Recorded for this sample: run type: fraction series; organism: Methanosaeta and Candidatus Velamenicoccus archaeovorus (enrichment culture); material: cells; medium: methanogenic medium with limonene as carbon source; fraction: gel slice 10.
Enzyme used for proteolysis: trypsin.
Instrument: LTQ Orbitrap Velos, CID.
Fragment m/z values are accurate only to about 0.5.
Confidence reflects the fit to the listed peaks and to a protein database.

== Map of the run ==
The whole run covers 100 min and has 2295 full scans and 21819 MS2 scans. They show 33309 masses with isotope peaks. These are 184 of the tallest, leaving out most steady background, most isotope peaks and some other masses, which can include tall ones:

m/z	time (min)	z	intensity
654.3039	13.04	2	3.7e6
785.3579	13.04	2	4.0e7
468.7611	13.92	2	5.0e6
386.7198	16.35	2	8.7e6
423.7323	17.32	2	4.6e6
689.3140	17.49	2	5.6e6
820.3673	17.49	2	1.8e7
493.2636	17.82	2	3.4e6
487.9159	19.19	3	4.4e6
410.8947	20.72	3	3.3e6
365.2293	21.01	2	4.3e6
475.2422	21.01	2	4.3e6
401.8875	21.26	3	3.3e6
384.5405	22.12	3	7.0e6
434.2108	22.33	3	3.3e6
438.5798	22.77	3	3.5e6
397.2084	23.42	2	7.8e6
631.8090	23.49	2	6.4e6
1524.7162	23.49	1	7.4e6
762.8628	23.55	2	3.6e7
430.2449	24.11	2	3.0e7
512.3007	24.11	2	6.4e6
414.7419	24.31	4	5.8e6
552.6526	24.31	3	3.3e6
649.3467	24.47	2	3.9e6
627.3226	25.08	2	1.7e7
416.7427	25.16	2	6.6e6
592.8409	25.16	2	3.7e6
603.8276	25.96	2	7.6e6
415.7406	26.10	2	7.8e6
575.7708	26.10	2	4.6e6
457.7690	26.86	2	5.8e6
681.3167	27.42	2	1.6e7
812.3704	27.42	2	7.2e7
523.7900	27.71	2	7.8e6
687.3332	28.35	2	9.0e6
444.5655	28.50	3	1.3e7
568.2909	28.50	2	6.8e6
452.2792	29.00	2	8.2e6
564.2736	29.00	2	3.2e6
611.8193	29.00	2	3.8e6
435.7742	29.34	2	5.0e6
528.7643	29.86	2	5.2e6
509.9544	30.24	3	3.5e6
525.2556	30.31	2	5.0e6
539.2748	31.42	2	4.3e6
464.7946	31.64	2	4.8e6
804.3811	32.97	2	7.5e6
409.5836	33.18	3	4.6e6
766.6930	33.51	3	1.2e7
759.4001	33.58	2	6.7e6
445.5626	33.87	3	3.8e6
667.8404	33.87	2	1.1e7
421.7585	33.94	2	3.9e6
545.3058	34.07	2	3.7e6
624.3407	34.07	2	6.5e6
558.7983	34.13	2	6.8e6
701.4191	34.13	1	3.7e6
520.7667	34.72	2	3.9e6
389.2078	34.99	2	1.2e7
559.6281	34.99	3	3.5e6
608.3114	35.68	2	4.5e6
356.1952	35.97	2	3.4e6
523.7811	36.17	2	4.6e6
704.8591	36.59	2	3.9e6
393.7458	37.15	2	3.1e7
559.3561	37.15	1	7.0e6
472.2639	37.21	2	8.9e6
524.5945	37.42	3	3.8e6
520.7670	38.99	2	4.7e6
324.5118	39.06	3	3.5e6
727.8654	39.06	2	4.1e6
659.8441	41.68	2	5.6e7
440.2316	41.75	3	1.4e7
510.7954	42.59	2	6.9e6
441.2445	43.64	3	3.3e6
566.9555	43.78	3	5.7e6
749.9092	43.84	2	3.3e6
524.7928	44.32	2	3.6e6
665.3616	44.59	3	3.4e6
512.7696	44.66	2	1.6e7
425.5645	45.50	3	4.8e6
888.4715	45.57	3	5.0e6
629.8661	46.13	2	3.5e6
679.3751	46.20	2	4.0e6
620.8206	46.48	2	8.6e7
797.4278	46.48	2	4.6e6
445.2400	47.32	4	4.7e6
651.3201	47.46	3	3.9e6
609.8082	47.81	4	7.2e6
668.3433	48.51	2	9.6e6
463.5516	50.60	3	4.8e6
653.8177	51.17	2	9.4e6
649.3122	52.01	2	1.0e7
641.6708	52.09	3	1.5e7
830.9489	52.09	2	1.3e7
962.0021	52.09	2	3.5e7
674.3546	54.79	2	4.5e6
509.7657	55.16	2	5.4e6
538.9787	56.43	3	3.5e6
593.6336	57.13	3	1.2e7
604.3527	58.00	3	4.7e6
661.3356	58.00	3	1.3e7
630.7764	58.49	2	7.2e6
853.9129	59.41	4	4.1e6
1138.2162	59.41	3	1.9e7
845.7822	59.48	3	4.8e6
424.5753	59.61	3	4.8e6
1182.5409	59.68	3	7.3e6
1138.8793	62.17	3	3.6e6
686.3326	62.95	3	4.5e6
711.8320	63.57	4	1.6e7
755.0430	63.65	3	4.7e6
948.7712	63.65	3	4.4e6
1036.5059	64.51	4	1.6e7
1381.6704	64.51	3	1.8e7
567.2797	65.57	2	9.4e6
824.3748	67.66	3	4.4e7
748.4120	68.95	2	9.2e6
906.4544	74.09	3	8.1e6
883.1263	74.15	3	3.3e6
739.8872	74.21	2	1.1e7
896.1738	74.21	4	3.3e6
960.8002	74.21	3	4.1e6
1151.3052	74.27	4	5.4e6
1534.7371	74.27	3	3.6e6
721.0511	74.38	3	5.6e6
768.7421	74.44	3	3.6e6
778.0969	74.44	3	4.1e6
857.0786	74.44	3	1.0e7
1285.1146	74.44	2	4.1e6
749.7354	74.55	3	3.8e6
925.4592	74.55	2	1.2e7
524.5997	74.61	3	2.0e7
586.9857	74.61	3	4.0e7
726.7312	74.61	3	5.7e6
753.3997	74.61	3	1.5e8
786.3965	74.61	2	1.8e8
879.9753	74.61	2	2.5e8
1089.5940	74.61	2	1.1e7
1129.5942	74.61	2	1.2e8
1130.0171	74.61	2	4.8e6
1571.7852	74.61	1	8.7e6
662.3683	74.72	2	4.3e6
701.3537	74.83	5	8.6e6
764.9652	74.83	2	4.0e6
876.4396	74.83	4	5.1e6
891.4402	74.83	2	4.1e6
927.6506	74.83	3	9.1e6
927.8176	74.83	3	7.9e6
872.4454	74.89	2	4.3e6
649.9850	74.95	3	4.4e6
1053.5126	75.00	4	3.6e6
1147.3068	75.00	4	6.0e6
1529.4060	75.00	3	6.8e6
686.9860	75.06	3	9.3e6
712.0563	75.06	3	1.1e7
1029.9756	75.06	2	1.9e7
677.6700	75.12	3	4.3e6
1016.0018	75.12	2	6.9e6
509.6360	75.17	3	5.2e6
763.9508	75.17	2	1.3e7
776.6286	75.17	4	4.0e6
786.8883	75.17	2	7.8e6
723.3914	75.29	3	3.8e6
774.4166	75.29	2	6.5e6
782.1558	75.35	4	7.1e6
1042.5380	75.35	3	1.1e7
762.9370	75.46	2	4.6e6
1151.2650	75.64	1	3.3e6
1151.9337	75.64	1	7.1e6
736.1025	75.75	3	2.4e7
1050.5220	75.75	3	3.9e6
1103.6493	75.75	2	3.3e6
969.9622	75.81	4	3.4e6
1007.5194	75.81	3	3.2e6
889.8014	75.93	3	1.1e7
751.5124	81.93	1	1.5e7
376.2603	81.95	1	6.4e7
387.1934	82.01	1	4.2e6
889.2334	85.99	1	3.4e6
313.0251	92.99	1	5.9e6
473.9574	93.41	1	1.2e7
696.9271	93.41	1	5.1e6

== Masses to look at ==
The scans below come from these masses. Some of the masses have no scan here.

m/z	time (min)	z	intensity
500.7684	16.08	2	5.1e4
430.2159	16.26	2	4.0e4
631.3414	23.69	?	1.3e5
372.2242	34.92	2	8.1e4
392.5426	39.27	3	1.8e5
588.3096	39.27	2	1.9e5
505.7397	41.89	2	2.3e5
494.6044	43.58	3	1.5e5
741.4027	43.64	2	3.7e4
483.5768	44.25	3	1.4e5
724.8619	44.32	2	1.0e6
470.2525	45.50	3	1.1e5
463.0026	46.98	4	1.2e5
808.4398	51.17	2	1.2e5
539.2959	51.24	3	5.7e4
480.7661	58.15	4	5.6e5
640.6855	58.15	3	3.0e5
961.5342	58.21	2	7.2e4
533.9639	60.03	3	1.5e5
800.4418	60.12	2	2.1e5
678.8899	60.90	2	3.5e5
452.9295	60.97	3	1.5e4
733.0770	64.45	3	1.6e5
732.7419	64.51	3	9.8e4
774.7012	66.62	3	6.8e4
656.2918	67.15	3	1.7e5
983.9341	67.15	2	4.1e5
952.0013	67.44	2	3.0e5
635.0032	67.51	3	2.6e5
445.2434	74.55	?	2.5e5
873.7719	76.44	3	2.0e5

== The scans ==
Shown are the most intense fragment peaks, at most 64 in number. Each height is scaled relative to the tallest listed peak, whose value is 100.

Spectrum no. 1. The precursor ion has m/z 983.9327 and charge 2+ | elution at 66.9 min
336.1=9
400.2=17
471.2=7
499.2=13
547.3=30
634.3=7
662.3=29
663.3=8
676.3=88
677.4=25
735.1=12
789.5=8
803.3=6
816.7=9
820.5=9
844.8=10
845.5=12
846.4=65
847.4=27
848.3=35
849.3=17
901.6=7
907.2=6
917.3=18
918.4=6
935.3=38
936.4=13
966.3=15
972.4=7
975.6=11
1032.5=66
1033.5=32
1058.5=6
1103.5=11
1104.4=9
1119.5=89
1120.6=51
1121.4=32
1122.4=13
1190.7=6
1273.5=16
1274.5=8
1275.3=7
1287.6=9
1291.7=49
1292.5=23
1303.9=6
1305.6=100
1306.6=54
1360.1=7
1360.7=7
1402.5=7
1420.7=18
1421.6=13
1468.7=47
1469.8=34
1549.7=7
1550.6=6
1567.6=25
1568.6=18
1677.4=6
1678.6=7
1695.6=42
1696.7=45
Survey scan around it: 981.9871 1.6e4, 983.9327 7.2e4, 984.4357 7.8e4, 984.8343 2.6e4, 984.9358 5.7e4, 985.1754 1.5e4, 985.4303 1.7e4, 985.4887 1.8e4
Candidate sequences: {"DYGYYWSGEGIEFQPR": "99%"}
Fragment annotation: 336.1: b3, 400.2: y3, 471.2: a4, 499.2: b4, 547.3: y4, 634.3: a5, 662.3: b5, 663.3: b5+i, 676.3: y5, 677.4: y5+i, 735.1: y12²⁺, 789.5: y6, 816.7: y13²⁺, 820.5: a6, 844.8: y14²⁺, 846.4: y7, 847.4: y7+i, 848.3: b6, 849.3: b6+i, 917.3: b7-H2O, 935.3: b7, 936.4: b7+i, 1032.5: y9, 1033.5: y9+i, 1103.5: b9-H2O, 1104.4: b9-H2O+i, 1119.5: y10, 1120.6: y10+i, 1273.5: b11-H2O, 1274.5: b11-H2O+i, 1287.6: y11-H2O, 1291.7: b11, 1292.5: b11+i, 1305.6: y11, 1306.6: y11+i, 1402.5: b12-H2O, 1420.7: b12, 1421.6: b12+i, 1468.7: y12, 1469.8: y12+i, 1549.7: b13-H2O, 1550.6: b13-H2O+i, 1567.6: b13, 1568.6: b13+i, 1678.6: b14-NH3, 1695.6: b14, 1696.7: b14+i

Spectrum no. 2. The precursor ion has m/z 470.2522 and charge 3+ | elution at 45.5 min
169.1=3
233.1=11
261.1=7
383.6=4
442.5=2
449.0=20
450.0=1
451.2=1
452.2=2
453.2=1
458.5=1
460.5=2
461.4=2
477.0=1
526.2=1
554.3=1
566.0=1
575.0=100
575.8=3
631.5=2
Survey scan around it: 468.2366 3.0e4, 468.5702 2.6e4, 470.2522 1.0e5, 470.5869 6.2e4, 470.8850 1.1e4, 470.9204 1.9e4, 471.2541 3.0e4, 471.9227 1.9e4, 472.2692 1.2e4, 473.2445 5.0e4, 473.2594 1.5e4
Candidate sequences: {"M[Oxidation]LPVGPLMIEHR": "90%"}
Fragment annotation: 233.1: a2, 261.1: b2, 383.6: y10³⁺, 575.0: y10²⁺, 631.5: y11²⁺

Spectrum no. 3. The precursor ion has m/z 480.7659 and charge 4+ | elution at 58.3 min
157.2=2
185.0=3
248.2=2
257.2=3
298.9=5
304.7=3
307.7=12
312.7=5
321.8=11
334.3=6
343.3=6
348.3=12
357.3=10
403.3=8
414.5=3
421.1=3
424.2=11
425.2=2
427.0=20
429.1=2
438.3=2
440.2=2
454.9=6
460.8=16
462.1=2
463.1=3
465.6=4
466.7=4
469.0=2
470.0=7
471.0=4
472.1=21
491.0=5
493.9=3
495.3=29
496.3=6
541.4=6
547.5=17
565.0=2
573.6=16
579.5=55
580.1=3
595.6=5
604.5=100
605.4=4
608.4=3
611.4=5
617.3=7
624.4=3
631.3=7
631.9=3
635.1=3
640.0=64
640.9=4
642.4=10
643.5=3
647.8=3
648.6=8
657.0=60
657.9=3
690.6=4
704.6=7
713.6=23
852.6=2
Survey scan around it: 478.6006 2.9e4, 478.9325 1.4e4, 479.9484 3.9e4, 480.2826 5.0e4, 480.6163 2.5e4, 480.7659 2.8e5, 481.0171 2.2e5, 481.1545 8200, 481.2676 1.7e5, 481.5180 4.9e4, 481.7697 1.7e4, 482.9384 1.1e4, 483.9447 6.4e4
Candidate sequences: {"ALKDLTANLKDELANYK": "99%"}
Fragment annotation: 185.0: b2, 321.8: b6²⁺ or y8-H2O³⁺, 357.3: b7²⁺ or b10³⁺, 424.2: y3, 425.2: y3+i, 427.0: y11³⁺ or y7²⁺, 460.8: y12³⁺, 491.0: y8²⁺, 495.3: y4, 496.3: y4+i, 541.4: b5, 547.5: y9²⁺, 579.5: y15³⁺, 604.5: y10²⁺, 608.4: y5, 624.4: b6-H2O, 640.0: y11²⁺, 642.4: b6, 643.5: b6+i, 657.0: b12²⁺, 690.6: y12²⁺, 713.6: b13²⁺ or b7, 852.6: y7

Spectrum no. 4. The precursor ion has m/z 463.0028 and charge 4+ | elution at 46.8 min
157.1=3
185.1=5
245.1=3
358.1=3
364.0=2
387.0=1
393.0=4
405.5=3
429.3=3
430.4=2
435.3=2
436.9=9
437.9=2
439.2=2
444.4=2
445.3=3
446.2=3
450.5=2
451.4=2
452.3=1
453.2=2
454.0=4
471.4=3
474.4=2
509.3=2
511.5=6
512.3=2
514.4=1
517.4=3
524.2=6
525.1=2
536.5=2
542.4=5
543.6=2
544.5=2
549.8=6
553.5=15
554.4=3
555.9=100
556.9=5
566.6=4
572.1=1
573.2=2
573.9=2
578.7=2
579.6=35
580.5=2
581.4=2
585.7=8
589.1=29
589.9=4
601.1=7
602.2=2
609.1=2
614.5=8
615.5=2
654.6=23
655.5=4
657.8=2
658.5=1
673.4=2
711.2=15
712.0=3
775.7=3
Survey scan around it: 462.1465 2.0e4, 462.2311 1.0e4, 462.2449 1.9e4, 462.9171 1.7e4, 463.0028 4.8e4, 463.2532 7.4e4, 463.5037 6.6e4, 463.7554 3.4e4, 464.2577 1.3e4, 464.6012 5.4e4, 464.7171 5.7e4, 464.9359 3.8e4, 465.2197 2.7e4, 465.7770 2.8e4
Candidate sequences: {"LADEIMAGFKGEGAAIKK": "99%"}
Fragment annotation: 157.1: a2, 185.1: b2, 429.3: b4, 436.9: y13³⁺, 451.4: y9²⁺, 542.4: b5, 553.5: y11²⁺, 555.9: y16³⁺, 579.6: y17³⁺, 589.1: y12²⁺, 654.6: y13²⁺, 711.2: y14²⁺

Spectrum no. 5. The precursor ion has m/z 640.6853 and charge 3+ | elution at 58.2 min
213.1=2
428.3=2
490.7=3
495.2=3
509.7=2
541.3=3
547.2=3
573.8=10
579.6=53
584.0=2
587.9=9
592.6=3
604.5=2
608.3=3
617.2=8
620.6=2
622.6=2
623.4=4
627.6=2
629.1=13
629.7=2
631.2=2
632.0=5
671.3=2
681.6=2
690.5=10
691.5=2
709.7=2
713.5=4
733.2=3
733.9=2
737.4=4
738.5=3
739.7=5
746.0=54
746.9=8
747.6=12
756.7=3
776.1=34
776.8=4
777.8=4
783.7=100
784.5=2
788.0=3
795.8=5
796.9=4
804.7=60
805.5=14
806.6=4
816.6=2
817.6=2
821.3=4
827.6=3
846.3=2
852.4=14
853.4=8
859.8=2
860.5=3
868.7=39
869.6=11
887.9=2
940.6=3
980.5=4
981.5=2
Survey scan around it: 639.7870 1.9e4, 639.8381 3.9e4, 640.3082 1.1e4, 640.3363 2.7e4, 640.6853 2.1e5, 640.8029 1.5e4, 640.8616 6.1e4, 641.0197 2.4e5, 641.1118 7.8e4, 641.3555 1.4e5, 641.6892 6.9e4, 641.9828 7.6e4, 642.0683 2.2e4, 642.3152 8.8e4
The same neutral mass as scan 3, in a different charge state and at about the same time. Recurring here: that scan's b5, y4, y5, y7, y8²⁺, y10²⁺, y12²⁺ and y15³⁺.
Candidate sequences: {"ALKDLTANLKDELANYK": "99%"}
Fragment annotation: 428.3: b4, 490.7: y8²⁺, 495.2: y4, 541.3: b5, 579.6: y15³⁺, 604.5: y10²⁺, 608.3: y5, 690.5: y12²⁺, 737.4: y6, 804.7: y14²⁺, 827.6: b8, 852.4: y7, 853.4: y7+i, 868.7: y15²⁺, 940.6: b9, 980.5: y8, 981.5: y8+i

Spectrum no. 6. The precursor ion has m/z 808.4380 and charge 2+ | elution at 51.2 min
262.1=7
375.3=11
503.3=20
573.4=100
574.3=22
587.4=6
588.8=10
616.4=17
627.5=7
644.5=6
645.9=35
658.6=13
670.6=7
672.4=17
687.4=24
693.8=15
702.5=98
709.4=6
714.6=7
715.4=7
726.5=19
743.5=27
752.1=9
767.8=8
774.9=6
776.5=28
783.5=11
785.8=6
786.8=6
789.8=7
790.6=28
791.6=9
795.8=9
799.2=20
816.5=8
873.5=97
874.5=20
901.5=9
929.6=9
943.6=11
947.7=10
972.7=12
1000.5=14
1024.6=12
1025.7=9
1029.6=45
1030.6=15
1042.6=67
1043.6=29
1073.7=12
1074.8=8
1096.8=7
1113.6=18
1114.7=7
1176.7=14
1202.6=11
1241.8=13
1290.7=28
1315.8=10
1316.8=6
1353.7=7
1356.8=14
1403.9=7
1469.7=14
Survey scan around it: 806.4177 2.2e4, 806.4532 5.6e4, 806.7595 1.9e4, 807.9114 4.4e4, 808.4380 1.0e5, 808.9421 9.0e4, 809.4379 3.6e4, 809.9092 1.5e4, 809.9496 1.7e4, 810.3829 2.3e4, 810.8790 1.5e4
Candidate sequences: {"IVINM[Oxidation]GVGEAIQDIK": "99%"}
Fragment annotation: 375.3: y3, 503.3: y4, 587.4: b5, 588.8: y11²⁺, 616.4: y5, 627.5: b6-NH3, 644.5: b6, 645.9: y12²⁺, 687.4: y6, 702.5: y13²⁺, 743.5: b7, 752.1: y14²⁺, 783.5: b8-NH3, 816.5: y7, 873.5: y8, 874.5: y8+i, 901.5: a9, 929.6: b9, 972.7: y9, 1000.5: b10, 1029.6: y10, 1030.6: y10+i, 1113.6: b11, 1114.7: b11+i, 1176.7: y11, 1241.8: b12, 1290.7: y12, 1356.8: b13, 1403.9: y13, 1469.7: b14

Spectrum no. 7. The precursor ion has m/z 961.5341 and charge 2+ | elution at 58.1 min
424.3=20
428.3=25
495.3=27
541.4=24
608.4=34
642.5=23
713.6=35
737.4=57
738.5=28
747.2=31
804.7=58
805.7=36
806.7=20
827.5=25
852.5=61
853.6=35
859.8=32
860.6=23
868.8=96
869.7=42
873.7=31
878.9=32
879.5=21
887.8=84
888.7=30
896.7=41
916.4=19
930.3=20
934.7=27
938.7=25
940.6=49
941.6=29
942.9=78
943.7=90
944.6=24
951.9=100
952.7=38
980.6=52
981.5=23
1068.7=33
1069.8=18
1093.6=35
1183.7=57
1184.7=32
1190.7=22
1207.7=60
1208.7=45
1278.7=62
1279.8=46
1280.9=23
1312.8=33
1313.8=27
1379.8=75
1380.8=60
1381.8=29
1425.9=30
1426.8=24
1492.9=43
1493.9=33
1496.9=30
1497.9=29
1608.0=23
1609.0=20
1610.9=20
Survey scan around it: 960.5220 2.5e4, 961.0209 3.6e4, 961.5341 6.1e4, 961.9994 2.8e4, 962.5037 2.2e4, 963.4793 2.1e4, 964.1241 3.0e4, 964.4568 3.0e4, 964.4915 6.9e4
Candidate sequences: {"ALKDLTANLKDELANYK picked at isotope +2": "90%"}
Fragment annotation: 424.3: y3, 428.3: b4, 495.3: y4, 541.4: b5, 608.4: y5, 642.5: b6, 713.6: b7 or b13²⁺, 737.4: y6, 738.5: y6+i, 747.2: y13²⁺, 804.7: y14²⁺, 827.5: b8, 852.5: y7, 853.6: y7+i, 868.8: y15²⁺, 887.8: b16²⁺, 940.6: b9, 941.6: b9+i, 951.9: prec-H2O²⁺, 980.6: y8, 981.5: y8+i, 1068.7: b10, 1069.8: b10+i, 1093.6: y9, 1183.7: b11, 1184.7: b11+i, 1190.7: y10-NH3, 1207.7: y10, 1208.7: y10+i, 1278.7: y11, 1279.8: y11+i, 1312.8: b12, 1313.8: b12+i, 1379.8: y12, 1380.8: y12+i, 1425.9: b13, 1426.8: b13+i, 1492.9: y13, 1493.9: y13+i, 1496.9: b14, 1497.9: b14+i, 1608.0: y14, 1609.0: y14+i, 1610.9: b15

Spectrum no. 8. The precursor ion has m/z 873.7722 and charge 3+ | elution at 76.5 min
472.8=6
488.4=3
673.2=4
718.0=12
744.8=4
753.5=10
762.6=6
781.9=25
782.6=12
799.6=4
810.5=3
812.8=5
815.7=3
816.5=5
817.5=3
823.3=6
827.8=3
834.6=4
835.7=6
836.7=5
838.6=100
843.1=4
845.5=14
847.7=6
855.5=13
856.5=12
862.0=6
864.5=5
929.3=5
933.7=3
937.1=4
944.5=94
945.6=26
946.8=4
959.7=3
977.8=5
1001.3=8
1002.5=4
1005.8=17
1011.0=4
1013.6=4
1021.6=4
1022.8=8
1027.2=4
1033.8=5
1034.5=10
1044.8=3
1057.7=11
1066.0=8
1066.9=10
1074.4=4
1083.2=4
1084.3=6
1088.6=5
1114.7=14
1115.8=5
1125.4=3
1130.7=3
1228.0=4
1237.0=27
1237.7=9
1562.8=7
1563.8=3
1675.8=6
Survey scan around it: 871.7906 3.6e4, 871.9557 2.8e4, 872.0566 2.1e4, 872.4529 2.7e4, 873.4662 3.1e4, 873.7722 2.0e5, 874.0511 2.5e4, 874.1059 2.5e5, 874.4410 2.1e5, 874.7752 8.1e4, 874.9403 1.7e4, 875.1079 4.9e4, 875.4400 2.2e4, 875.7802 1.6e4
Candidate sequences: {"YGDVFFEYVATAAAGLPPFEDIVK": "90%"}
Fragment annotation: 718.0: b13²⁺, 753.5: b14²⁺, 781.9: b15²⁺, 838.6: b16²⁺, 847.7: y7, 944.5: y8, 945.6: y8+i, 1021.6: b8, 1057.7: y9, 1114.7: y10, 1115.8: y10+i, 1237.0: b23²⁺, 1562.8: b15, 1563.8: b15+i, 1675.8: b16

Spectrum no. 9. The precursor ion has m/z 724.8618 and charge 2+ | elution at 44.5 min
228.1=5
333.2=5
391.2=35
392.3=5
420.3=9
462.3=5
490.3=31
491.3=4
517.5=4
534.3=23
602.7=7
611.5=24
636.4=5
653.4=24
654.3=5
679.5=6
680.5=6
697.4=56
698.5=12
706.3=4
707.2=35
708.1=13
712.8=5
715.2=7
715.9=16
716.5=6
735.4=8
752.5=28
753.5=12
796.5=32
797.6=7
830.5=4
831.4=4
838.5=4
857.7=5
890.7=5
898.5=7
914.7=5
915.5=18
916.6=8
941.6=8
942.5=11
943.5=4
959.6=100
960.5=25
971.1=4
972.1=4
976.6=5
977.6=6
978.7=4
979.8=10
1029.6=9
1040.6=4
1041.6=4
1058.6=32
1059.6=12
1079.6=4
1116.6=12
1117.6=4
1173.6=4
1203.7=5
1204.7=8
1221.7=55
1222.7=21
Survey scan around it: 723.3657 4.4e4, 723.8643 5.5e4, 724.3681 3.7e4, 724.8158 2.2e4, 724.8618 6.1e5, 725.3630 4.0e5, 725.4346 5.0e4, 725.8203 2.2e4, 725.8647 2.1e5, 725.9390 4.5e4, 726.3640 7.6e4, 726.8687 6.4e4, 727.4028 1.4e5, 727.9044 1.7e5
Candidate sequences: {"NIYVYVYNSGTR": "99%"}
Fragment annotation: 228.1: b2, 333.2: y3, 391.2: b3, 392.3: b3+i, 420.3: y4, 462.3: a4, 490.3: b4, 491.3: b4+i, 534.3: y5, 611.5: y10²⁺, 636.4: b5-NH3, 653.4: b5, 654.3: b5+i, 697.4: y6, 698.5: y6+i, 715.9: prec-H2O²⁺, 735.4: b6-NH3, 752.5: b6, 753.5: b6+i, 796.5: y7, 797.6: y7+i, 898.5: b7-NH3, 915.5: b7, 916.6: b7+i, 941.6: y8-H2O, 942.5: y8-NH3, 943.5: y8-NH3+i, 959.6: y8, 960.5: y8+i, 1029.6: b8, 1040.6: y9-H2O, 1041.6: y9-NH3, 1058.6: y9, 1059.6: y9+i, 1116.6: b9, 1117.6: b9+i, 1173.6: b10, 1203.7: y10-H2O, 1221.7: y10, 1222.7: y10+i

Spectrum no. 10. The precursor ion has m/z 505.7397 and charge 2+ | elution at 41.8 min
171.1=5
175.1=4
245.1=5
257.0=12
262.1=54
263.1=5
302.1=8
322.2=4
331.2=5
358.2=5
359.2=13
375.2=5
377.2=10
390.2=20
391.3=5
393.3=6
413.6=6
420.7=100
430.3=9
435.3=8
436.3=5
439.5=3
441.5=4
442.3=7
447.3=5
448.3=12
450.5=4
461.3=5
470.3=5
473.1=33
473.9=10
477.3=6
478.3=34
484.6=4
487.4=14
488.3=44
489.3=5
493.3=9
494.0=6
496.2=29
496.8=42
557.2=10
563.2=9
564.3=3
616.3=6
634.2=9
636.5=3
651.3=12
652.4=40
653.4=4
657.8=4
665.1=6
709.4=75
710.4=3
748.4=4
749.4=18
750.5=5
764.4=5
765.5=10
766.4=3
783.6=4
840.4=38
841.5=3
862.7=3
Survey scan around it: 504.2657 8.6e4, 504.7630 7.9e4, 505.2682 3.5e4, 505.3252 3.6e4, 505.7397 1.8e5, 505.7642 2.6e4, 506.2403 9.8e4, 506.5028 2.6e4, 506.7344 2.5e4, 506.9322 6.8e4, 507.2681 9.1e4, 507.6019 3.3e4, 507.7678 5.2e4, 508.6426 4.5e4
Candidate sequences: {"GIMGFGADSR": "99%"}
Fragment annotation: 171.1: b2, 175.1: y1, 245.1: y2-NH3, 262.1: y2, 302.1: b3, 331.2: a4, 359.2: b4, 377.2: y3, 420.7: y8²⁺, 430.3: y4-H2O, 448.3: y4, 487.4: y5-H2O, 488.3: b5-H2O or y5-NH3, 496.8: prec-H2O²⁺, 563.2: b6, 564.3: b6+i, 616.3: b7-H2O, 634.2: b7, 652.4: y6, 653.4: y6+i, 709.4: y7, 710.4: y7+i, 749.4: b8, 750.5: b8+i, 840.4: y8, 841.5: y8+i

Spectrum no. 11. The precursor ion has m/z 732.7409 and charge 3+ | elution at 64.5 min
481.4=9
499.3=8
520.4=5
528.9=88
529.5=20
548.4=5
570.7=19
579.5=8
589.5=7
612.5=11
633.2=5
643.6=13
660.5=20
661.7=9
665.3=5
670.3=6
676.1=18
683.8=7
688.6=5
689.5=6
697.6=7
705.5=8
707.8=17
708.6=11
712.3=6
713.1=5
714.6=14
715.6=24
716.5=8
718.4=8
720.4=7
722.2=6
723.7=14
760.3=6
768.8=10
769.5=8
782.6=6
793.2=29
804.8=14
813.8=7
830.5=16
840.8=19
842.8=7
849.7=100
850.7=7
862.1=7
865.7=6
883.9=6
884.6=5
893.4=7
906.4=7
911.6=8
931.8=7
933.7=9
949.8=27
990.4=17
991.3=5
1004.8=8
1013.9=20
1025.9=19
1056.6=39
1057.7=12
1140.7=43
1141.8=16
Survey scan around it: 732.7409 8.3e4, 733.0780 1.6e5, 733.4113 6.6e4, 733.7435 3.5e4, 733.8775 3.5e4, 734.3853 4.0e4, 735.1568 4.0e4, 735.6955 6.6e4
Candidate sequences: {"GIQSIIIGEKTPEGLAEELAK": "99%"}
Fragment annotation: 481.4: b5-H2O, 499.3: b5, 528.9: y10²⁺, 579.5: y11²⁺, 612.5: b6, 643.6: y12²⁺, 660.5: y6, 661.7: y6+i, 697.6: a7, 707.8: y13²⁺ or y20-H2O³⁺, 782.6: b8, 793.2: y15²⁺, 804.8: b16²⁺, 830.5: y8, 849.7: y16²⁺, 911.6: b9, 933.7: b18²⁺, 949.8: y18²⁺, 990.4: b19²⁺, 1013.9: y19²⁺, 1025.9: b20²⁺, 1056.6: y10, 1057.7: y10+i, 1140.7: b11, 1141.8: b11+i

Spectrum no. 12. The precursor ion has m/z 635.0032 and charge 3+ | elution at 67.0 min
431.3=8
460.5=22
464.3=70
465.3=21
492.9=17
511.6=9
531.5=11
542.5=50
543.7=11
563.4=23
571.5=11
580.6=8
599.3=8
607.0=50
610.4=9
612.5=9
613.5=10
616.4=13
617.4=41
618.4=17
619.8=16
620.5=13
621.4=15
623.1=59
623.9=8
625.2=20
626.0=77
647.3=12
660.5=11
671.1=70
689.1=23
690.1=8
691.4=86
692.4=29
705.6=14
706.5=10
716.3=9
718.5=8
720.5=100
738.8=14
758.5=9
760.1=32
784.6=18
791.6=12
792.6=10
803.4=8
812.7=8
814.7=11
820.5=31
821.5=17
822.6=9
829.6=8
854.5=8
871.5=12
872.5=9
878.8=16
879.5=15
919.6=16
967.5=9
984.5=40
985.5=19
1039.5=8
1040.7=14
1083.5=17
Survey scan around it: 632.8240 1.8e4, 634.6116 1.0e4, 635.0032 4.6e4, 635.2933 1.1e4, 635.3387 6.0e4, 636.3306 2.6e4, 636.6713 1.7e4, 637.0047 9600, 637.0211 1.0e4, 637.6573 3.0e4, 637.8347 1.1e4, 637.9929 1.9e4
Candidate sequences: {"VDLANNMLIVEGAVPGYK": "90%"}
Fragment annotation: 460.5: y9²⁺, 464.3: y4, 465.3: y4+i, 492.9: b9²⁺, 542.5: b10²⁺, 563.4: y5, 599.3: a6, 607.0: b11²⁺, 610.4: b6-NH3, 616.4: y6-H2O, 671.1: b13²⁺, 691.4: y7, 692.4: y7+i, 720.5: b14²⁺, 758.5: b7, 760.1: b15-H2O²⁺, 803.4: y8-NH3, 820.5: y8, 821.5: y8+i, 854.5: b8-NH3, 871.5: b8, 872.5: b8+i, 919.6: y9, 984.5: b9, 985.5: b9+i, 1083.5: b10

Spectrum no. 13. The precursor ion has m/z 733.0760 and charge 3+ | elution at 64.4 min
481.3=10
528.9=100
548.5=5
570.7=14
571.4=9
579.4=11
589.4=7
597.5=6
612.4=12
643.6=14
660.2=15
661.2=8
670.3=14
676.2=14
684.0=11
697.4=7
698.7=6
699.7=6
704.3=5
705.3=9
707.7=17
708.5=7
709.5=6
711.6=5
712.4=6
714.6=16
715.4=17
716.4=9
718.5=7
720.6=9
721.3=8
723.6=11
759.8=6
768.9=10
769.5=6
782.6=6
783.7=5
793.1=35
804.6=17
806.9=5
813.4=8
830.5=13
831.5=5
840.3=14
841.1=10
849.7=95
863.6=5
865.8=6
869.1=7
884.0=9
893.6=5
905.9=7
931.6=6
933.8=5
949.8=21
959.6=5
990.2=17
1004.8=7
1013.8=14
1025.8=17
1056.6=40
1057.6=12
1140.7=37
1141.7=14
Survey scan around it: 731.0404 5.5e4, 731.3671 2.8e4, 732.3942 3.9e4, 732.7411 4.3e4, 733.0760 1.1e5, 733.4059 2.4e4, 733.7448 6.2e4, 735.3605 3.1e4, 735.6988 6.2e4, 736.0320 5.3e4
Candidate sequences: {"GIQSIIIGEKTPEGLAEELAK picked at isotope +1": "99%"}
Fragment annotation: 481.3: b5-H2O, 528.9: y10²⁺, 579.4: y11²⁺, 589.4: y5, 612.4: b6, 643.6: y12²⁺, 684.0: b13²⁺, 712.4: b14²⁺, 768.9: b15²⁺, 782.6: b8, 793.1: y15²⁺, 804.6: b16²⁺, 813.4: y8-NH3, 830.5: y8, 831.5: y8+i, 849.7: y16²⁺, 869.1: b17²⁺, 933.8: b18²⁺, 949.8: y18²⁺, 959.6: y9, 990.2: b19²⁺, 1013.8: y19²⁺, 1025.8: b20²⁺, 1056.6: y10, 1057.6: y10+i, 1140.7: b11, 1141.7: b11+i

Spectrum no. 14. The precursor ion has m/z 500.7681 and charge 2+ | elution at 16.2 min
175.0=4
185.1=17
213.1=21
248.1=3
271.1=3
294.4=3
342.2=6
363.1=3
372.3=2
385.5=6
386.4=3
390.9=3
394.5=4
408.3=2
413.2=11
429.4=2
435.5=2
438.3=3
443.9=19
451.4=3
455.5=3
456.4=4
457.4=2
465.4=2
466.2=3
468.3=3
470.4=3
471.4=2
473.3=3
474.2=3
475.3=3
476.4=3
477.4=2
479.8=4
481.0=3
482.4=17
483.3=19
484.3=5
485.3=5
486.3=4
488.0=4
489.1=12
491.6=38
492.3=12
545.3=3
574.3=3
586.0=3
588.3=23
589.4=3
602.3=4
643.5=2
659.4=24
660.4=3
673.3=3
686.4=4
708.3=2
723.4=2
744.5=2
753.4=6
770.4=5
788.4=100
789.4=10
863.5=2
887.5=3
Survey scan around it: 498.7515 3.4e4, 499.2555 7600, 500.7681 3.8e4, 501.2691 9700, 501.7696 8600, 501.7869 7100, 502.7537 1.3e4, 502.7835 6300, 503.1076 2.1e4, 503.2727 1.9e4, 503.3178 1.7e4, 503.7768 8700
Candidate sequences: {"LVEAPQDTK": "99%"}
Fragment annotation: 185.1: a2, 213.1: b2, 248.1: y2, 342.2: b3, 413.2: b4, 473.3: y4-H2O, 482.4: a5, 491.6: prec-H2O²⁺, 588.3: y5, 589.4: y5+i, 659.4: y6, 660.4: y6+i, 753.4: b7, 770.4: y7-H2O, 788.4: y7, 789.4: y7+i, 887.5: y8

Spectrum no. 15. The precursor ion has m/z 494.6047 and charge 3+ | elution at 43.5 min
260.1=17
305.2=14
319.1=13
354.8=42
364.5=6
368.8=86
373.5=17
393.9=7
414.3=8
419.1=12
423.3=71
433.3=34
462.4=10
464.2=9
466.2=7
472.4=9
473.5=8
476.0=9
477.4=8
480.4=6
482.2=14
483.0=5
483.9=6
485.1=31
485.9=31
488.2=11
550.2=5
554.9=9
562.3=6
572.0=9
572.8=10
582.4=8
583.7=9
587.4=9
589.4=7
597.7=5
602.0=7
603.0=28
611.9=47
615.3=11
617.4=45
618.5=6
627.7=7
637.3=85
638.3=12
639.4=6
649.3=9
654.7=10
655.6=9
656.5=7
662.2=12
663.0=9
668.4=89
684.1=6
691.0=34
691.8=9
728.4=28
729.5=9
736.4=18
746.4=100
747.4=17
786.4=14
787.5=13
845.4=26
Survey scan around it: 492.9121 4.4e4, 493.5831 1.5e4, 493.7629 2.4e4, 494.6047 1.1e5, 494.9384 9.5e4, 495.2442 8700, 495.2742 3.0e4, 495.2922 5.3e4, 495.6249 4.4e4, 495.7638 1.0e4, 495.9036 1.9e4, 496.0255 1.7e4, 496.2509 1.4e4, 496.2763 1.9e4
Candidate sequences: {"AHAPIFVEEEVIK": "99%"}
Fragment annotation: 260.1: y2, 319.1: b6²⁺, 368.8: b7²⁺, 414.3: y7-H2O²⁺, 423.3: y7²⁺, 433.3: b8²⁺, 488.2: y4, 562.3: b10²⁺, 602.0: y10²⁺, 603.0: b11-H2O²⁺, 611.9: b11²⁺, 617.4: y5, 618.5: y5+i, 637.3: b6 or y11²⁺, 668.4: b12²⁺, 736.4: b7, 746.4: y6, 747.4: y6+i, 845.4: y7

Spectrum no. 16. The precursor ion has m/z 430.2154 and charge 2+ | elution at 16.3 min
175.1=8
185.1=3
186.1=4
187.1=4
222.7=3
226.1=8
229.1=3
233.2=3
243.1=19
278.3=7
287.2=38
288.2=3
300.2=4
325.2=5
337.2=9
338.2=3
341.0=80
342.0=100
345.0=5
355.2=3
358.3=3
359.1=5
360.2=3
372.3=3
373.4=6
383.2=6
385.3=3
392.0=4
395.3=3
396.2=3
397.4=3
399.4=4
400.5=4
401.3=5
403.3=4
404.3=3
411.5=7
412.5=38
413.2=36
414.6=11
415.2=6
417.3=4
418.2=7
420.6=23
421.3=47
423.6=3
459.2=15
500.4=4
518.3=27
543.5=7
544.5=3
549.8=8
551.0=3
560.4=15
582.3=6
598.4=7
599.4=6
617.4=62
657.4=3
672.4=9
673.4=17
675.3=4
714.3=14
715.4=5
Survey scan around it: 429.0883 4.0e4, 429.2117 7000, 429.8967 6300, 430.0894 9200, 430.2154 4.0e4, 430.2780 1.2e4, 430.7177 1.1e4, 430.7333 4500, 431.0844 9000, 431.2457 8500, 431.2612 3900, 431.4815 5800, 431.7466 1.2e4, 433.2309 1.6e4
Candidate sequences: no reliable match

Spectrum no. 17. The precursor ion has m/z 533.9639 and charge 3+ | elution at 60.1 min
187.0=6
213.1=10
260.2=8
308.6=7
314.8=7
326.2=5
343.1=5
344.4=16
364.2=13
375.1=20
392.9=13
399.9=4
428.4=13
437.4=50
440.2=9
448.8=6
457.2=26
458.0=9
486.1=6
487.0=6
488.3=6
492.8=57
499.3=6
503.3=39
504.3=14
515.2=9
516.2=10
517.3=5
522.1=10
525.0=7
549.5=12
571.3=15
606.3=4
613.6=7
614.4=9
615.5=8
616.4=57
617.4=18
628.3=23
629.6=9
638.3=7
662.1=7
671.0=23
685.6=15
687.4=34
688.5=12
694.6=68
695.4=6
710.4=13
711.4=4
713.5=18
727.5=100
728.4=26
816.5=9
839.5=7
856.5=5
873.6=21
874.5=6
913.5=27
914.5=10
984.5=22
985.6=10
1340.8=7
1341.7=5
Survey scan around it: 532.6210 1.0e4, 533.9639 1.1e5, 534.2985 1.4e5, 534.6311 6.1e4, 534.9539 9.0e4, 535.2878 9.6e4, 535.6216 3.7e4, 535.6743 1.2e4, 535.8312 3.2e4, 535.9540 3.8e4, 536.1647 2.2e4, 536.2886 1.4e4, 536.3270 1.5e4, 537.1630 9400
Compared with scan 6, the neutral mass is about 15.99 Da lighter. Shared peaks include that scan's y3, y4, y5, y6, y7 and y8. Shifted by that mass: scan 6's b5 to 571.3, b6 to 628.3, b9 to 913.5, b10 to 984.5, b13 to 1340.8.
Candidate sequences: {"IVINMGVGEAIQDIK": "99%"}
Fragment annotation: 213.1: b2, 260.2: y2, 326.2: b3, 344.4: y6²⁺, 364.2: b7²⁺, 375.1: y3, 392.9: b8²⁺, 428.4: y8-H2O²⁺, 437.4: y8²⁺, 440.2: b4, 457.2: b9²⁺, 487.0: y9²⁺, 492.8: b10²⁺, 503.3: y4, 504.3: y4+i, 515.2: y10²⁺, 549.5: b11²⁺, 571.3: b5, 613.6: b12²⁺, 616.4: y5, 617.4: y5+i, 628.3: b6, 638.3: y12²⁺, 671.0: b13²⁺, 687.4: y6, 688.5: y6+i, 694.6: y13²⁺, 710.4: b7-NH3, 711.4: b7-NH3+i, 727.5: b14²⁺, 816.5: y7, 856.5: y8-NH3, 873.6: y8, 874.5: y8+i, 913.5: b9, 914.5: b9+i, 984.5: b10, 985.6: b10+i, 1340.8: b13, 1341.7: b13+i

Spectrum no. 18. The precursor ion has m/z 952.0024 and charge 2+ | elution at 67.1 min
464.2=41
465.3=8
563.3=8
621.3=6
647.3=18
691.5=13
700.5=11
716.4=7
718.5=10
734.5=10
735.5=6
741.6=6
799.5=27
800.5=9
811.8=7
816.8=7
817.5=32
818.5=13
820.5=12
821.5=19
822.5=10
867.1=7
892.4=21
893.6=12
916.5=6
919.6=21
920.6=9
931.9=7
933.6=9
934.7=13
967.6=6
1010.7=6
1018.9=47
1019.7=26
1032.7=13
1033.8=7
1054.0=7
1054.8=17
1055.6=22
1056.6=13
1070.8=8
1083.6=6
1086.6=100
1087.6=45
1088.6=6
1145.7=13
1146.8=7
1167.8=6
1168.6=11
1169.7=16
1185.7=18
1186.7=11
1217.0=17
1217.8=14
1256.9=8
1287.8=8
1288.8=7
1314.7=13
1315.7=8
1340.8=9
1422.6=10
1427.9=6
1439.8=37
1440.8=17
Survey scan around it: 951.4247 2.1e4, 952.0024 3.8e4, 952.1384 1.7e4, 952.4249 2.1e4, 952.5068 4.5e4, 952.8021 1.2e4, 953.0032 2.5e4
Same neutral mass as scan 12, in a different charge state and at about the same time. Recurring here: scan 12's b10, y4, y5, y7, y8 and y9.
Candidate sequences: {"VDLANNMLIVEGAVPGYK": "90%"}
Fragment annotation: 464.2: y4, 465.3: y4+i, 563.3: y5, 691.5: y7, 820.5: y8, 919.6: y9, 920.6: y9+i, 967.6: b9-NH3, 1032.7: y10, 1033.8: y10+i, 1055.6: a10, 1083.6: b10, 1145.7: y11, 1146.8: y11+i, 1340.8: b13, 1439.8: b14, 1440.8: b14+i

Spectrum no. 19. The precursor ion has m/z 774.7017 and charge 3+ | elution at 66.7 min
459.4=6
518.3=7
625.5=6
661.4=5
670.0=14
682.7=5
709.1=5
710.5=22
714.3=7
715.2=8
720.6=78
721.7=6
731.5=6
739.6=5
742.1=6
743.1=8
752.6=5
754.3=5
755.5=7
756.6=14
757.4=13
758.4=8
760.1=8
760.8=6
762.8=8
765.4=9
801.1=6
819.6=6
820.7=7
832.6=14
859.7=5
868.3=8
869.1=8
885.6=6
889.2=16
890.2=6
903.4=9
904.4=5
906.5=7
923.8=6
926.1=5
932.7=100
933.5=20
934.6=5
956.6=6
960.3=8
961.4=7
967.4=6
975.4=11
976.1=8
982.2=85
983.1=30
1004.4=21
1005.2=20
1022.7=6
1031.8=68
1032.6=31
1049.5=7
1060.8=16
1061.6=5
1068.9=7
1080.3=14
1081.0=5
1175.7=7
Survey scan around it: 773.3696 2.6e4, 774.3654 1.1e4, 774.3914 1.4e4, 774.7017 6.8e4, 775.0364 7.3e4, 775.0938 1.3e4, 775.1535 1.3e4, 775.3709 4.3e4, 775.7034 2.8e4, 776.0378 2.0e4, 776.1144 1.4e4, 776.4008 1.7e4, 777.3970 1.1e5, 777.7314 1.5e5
Candidate sequences: {"YPVVSIEDGLAEDDWDGWKK": "99%"}
Fragment annotation: 459.4: b4, 518.3: y4, 625.5: y10²⁺, 710.5: y12²⁺, 720.6: y19³⁺, 819.6: y6, 832.6: y14²⁺, 889.2: y15²⁺, 903.4: b8, 904.4: b8+i, 932.7: y16²⁺, 982.2: y17²⁺, 1031.8: y18²⁺, 1049.5: y8, 1080.3: y19²⁺

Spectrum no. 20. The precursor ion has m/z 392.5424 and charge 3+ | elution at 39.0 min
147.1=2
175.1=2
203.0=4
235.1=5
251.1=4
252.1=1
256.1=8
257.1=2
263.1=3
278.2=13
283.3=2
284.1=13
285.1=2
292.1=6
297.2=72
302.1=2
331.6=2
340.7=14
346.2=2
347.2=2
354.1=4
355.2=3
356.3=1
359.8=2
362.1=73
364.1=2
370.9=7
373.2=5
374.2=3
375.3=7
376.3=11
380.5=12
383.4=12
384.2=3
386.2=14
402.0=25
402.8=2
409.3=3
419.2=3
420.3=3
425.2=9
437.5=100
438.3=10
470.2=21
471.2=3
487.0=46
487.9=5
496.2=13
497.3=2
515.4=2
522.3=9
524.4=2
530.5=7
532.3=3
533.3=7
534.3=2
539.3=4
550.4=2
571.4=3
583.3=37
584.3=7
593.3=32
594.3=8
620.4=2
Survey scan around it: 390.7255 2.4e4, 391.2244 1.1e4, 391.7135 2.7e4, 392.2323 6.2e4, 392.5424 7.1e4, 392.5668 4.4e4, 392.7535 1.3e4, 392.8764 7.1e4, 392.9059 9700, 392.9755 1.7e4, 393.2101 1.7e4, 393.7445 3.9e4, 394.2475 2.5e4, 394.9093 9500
Candidate sequences: {"KPEDLPAFMK": "99%"}
Fragment annotation: 278.2: y2, 292.1: b5²⁺, 297.2: y5²⁺, 340.7: b6²⁺, 376.3: b7²⁺, 425.2: y3, 470.2: b4, 471.2: b4+i, 496.2: y4, 497.3: y4+i, 583.3: b5, 584.3: b5+i, 593.3: y5, 594.3: y5+i

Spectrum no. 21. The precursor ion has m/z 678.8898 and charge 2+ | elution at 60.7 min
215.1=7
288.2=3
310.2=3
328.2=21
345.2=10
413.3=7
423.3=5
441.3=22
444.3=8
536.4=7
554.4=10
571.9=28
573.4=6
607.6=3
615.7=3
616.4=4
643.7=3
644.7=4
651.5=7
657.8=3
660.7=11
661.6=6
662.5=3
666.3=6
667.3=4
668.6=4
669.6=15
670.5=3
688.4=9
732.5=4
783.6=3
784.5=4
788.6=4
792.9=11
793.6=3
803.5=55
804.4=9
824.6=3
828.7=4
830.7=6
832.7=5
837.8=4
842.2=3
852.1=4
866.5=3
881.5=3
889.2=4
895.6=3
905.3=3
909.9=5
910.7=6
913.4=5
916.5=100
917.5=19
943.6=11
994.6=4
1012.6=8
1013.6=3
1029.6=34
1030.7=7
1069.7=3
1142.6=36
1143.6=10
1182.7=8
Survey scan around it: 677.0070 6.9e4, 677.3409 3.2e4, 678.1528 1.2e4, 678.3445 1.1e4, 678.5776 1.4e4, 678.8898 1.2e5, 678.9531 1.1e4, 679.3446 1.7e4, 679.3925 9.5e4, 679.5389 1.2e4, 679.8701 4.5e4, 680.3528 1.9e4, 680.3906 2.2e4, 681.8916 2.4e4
Candidate sequences: {"TILIIDDEVGLR": "99%"}
Fragment annotation: 215.1: b2, 288.2: y2, 310.2: b3-H2O, 328.2: b3 or y3-NH3, 345.2: y3, 413.3: a4, 423.3: b4-H2O, 441.3: b4, 444.3: y4, 536.4: b5-H2O, 554.4: b5, 571.9: y10²⁺, 573.4: y5, 651.5: b6-H2O, 688.4: y6, 784.5: b7, 803.5: y7, 804.4: y7+i, 895.6: b8-H2O, 913.4: b8, 916.5: y8, 917.5: y8+i, 994.6: b9-H2O, 1012.6: b9, 1013.6: b9+i, 1029.6: y9, 1030.7: y9+i, 1069.7: b10, 1142.6: y10, 1143.6: y10+i, 1182.7: b11

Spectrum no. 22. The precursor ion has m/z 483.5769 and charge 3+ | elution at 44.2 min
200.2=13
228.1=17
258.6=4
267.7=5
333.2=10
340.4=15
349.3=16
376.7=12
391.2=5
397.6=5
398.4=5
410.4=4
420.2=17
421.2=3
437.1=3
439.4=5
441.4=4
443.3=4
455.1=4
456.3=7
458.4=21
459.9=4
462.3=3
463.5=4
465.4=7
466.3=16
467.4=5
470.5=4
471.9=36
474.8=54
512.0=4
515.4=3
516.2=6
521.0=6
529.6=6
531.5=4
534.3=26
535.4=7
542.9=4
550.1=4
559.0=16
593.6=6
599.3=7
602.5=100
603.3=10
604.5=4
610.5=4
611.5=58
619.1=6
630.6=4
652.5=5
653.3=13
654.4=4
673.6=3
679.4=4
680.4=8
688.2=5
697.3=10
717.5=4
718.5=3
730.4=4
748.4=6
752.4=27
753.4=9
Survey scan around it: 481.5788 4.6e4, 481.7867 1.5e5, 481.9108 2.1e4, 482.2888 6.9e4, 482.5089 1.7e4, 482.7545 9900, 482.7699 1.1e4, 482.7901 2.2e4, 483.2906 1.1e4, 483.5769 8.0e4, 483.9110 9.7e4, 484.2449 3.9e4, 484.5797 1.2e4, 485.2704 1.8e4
Same neutral mass as scan 9, at another charge and at about the same time. The peaks in common include scan 9's b3, b5, b6, y3, y4, y5, y6 and y10²⁺.
Candidate sequences: {"NIYVYVYNSGTR": "99%"}
Fragment annotation: 200.2: a2, 228.1: b2, 333.2: y3, 340.4: y6-H2O²⁺, 349.3: y6²⁺, 376.7: b6²⁺, 391.2: b3, 420.2: y4, 421.2: y4+i, 458.4: b7²⁺, 516.2: y5-H2O, 534.3: y5, 535.4: y5+i, 559.0: b9²⁺, 602.5: y10-H2O²⁺, 611.5: y10²⁺, 653.3: b5, 654.4: b5+i, 697.3: y6, 752.4: b6, 753.4: b6+i

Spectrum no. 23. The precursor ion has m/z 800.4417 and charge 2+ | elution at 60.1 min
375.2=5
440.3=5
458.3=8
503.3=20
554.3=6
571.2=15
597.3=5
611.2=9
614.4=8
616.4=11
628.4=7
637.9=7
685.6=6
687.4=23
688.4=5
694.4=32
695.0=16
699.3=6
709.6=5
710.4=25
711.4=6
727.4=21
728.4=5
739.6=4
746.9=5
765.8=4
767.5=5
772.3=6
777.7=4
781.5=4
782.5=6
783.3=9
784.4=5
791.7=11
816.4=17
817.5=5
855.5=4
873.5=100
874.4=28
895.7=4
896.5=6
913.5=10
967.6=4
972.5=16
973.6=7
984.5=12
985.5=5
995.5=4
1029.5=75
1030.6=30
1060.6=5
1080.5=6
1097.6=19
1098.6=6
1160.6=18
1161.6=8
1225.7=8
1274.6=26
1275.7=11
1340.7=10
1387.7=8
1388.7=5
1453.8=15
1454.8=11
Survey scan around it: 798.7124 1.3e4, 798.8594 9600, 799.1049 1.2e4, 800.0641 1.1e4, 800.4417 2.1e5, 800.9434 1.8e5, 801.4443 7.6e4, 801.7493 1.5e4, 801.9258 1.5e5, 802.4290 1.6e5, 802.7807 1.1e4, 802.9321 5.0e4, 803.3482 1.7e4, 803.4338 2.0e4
The same neutral mass as scan 17, in a different charge state and at about the same time. The peaks in common include that scan's y3, y4, y5, y6, y7, y8, y12²⁺ and y13²⁺.
Candidate sequences: {"IVINMGVGEAIQDIK": "99%"}
Fragment annotation: 375.2: y3, 440.3: b4, 503.3: y4, 554.3: b5-NH3, 571.2: b5, 611.2: b6-NH3, 616.4: y5, 628.4: b6, 637.9: y12²⁺, 687.4: y6, 688.4: y6+i, 694.4: y13²⁺, 699.3: a7, 710.4: b7-NH3, 711.4: b7-NH3+i, 727.4: b7, 728.4: b7+i, 767.5: b8-NH3, 784.4: b8, 791.7: prec-H2O²⁺, 816.4: y7, 817.5: y7+i, 855.5: y8-H2O, 873.5: y8, 874.4: y8+i, 896.5: b9-NH3, 913.5: b9, 967.6: b10-NH3, 972.5: y9, 973.6: y9+i, 984.5: b10, 985.5: b10+i, 1029.5: y10, 1030.6: y10+i, 1080.5: b11-NH3, 1097.6: b11, 1098.6: b11+i, 1160.6: y11, 1161.6: y11+i, 1225.7: b12, 1274.6: y12, 1275.7: y12+i, 1340.7: b13, 1387.7: y13, 1388.7: y13+i, 1453.8: b14, 1454.8: b14+i

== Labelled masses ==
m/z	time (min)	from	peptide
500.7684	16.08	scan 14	LVEAPQDTK
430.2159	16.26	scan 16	no label
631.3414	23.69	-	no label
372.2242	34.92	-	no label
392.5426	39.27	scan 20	KPEDLPAFMK
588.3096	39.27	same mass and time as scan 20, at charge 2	KPEDLPAFMK
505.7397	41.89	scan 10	GIMGFGADSR
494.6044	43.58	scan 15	AHAPIFVEEEVIK
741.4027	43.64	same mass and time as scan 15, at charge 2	AHAPIFVEEEVIK
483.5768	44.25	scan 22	NIYVYVYNSGTR
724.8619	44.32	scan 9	NIYVYVYNSGTR
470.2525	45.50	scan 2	M[Oxidation]LPVGPLMIEHR
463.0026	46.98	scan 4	LADEIMAGFKGEGAAIKK
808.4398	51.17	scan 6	IVINM[Oxidation]GVGEAIQDIK
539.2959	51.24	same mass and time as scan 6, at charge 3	IVINM[Oxidation]GVGEAIQDIK
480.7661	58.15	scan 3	ALKDLTANLKDELANYK
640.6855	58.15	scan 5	ALKDLTANLKDELANYK
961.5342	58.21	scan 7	ALKDLTANLKDELANYK picked at isotope +2
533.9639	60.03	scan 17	IVINMGVGEAIQDIK
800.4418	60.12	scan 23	IVINMGVGEAIQDIK
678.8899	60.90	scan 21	TILIIDDEVGLR
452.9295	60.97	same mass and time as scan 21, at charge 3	TILIIDDEVGLR
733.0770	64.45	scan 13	GIQSIIIGEKTPEGLAEELAK picked at isotope +1
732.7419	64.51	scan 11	GIQSIIIGEKTPEGLAEELAK
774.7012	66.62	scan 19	YPVVSIEDGLAEDDWDGWKK
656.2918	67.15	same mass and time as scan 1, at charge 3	DYGYYWSGEGIEFQPR
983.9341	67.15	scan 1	DYGYYWSGEGIEFQPR
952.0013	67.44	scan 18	VDLANNMLIVEGAVPGYK
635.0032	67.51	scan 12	VDLANNMLIVEGAVPGYK
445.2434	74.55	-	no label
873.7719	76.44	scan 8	YGDVFFEYVATAAAGLPPFEDIVK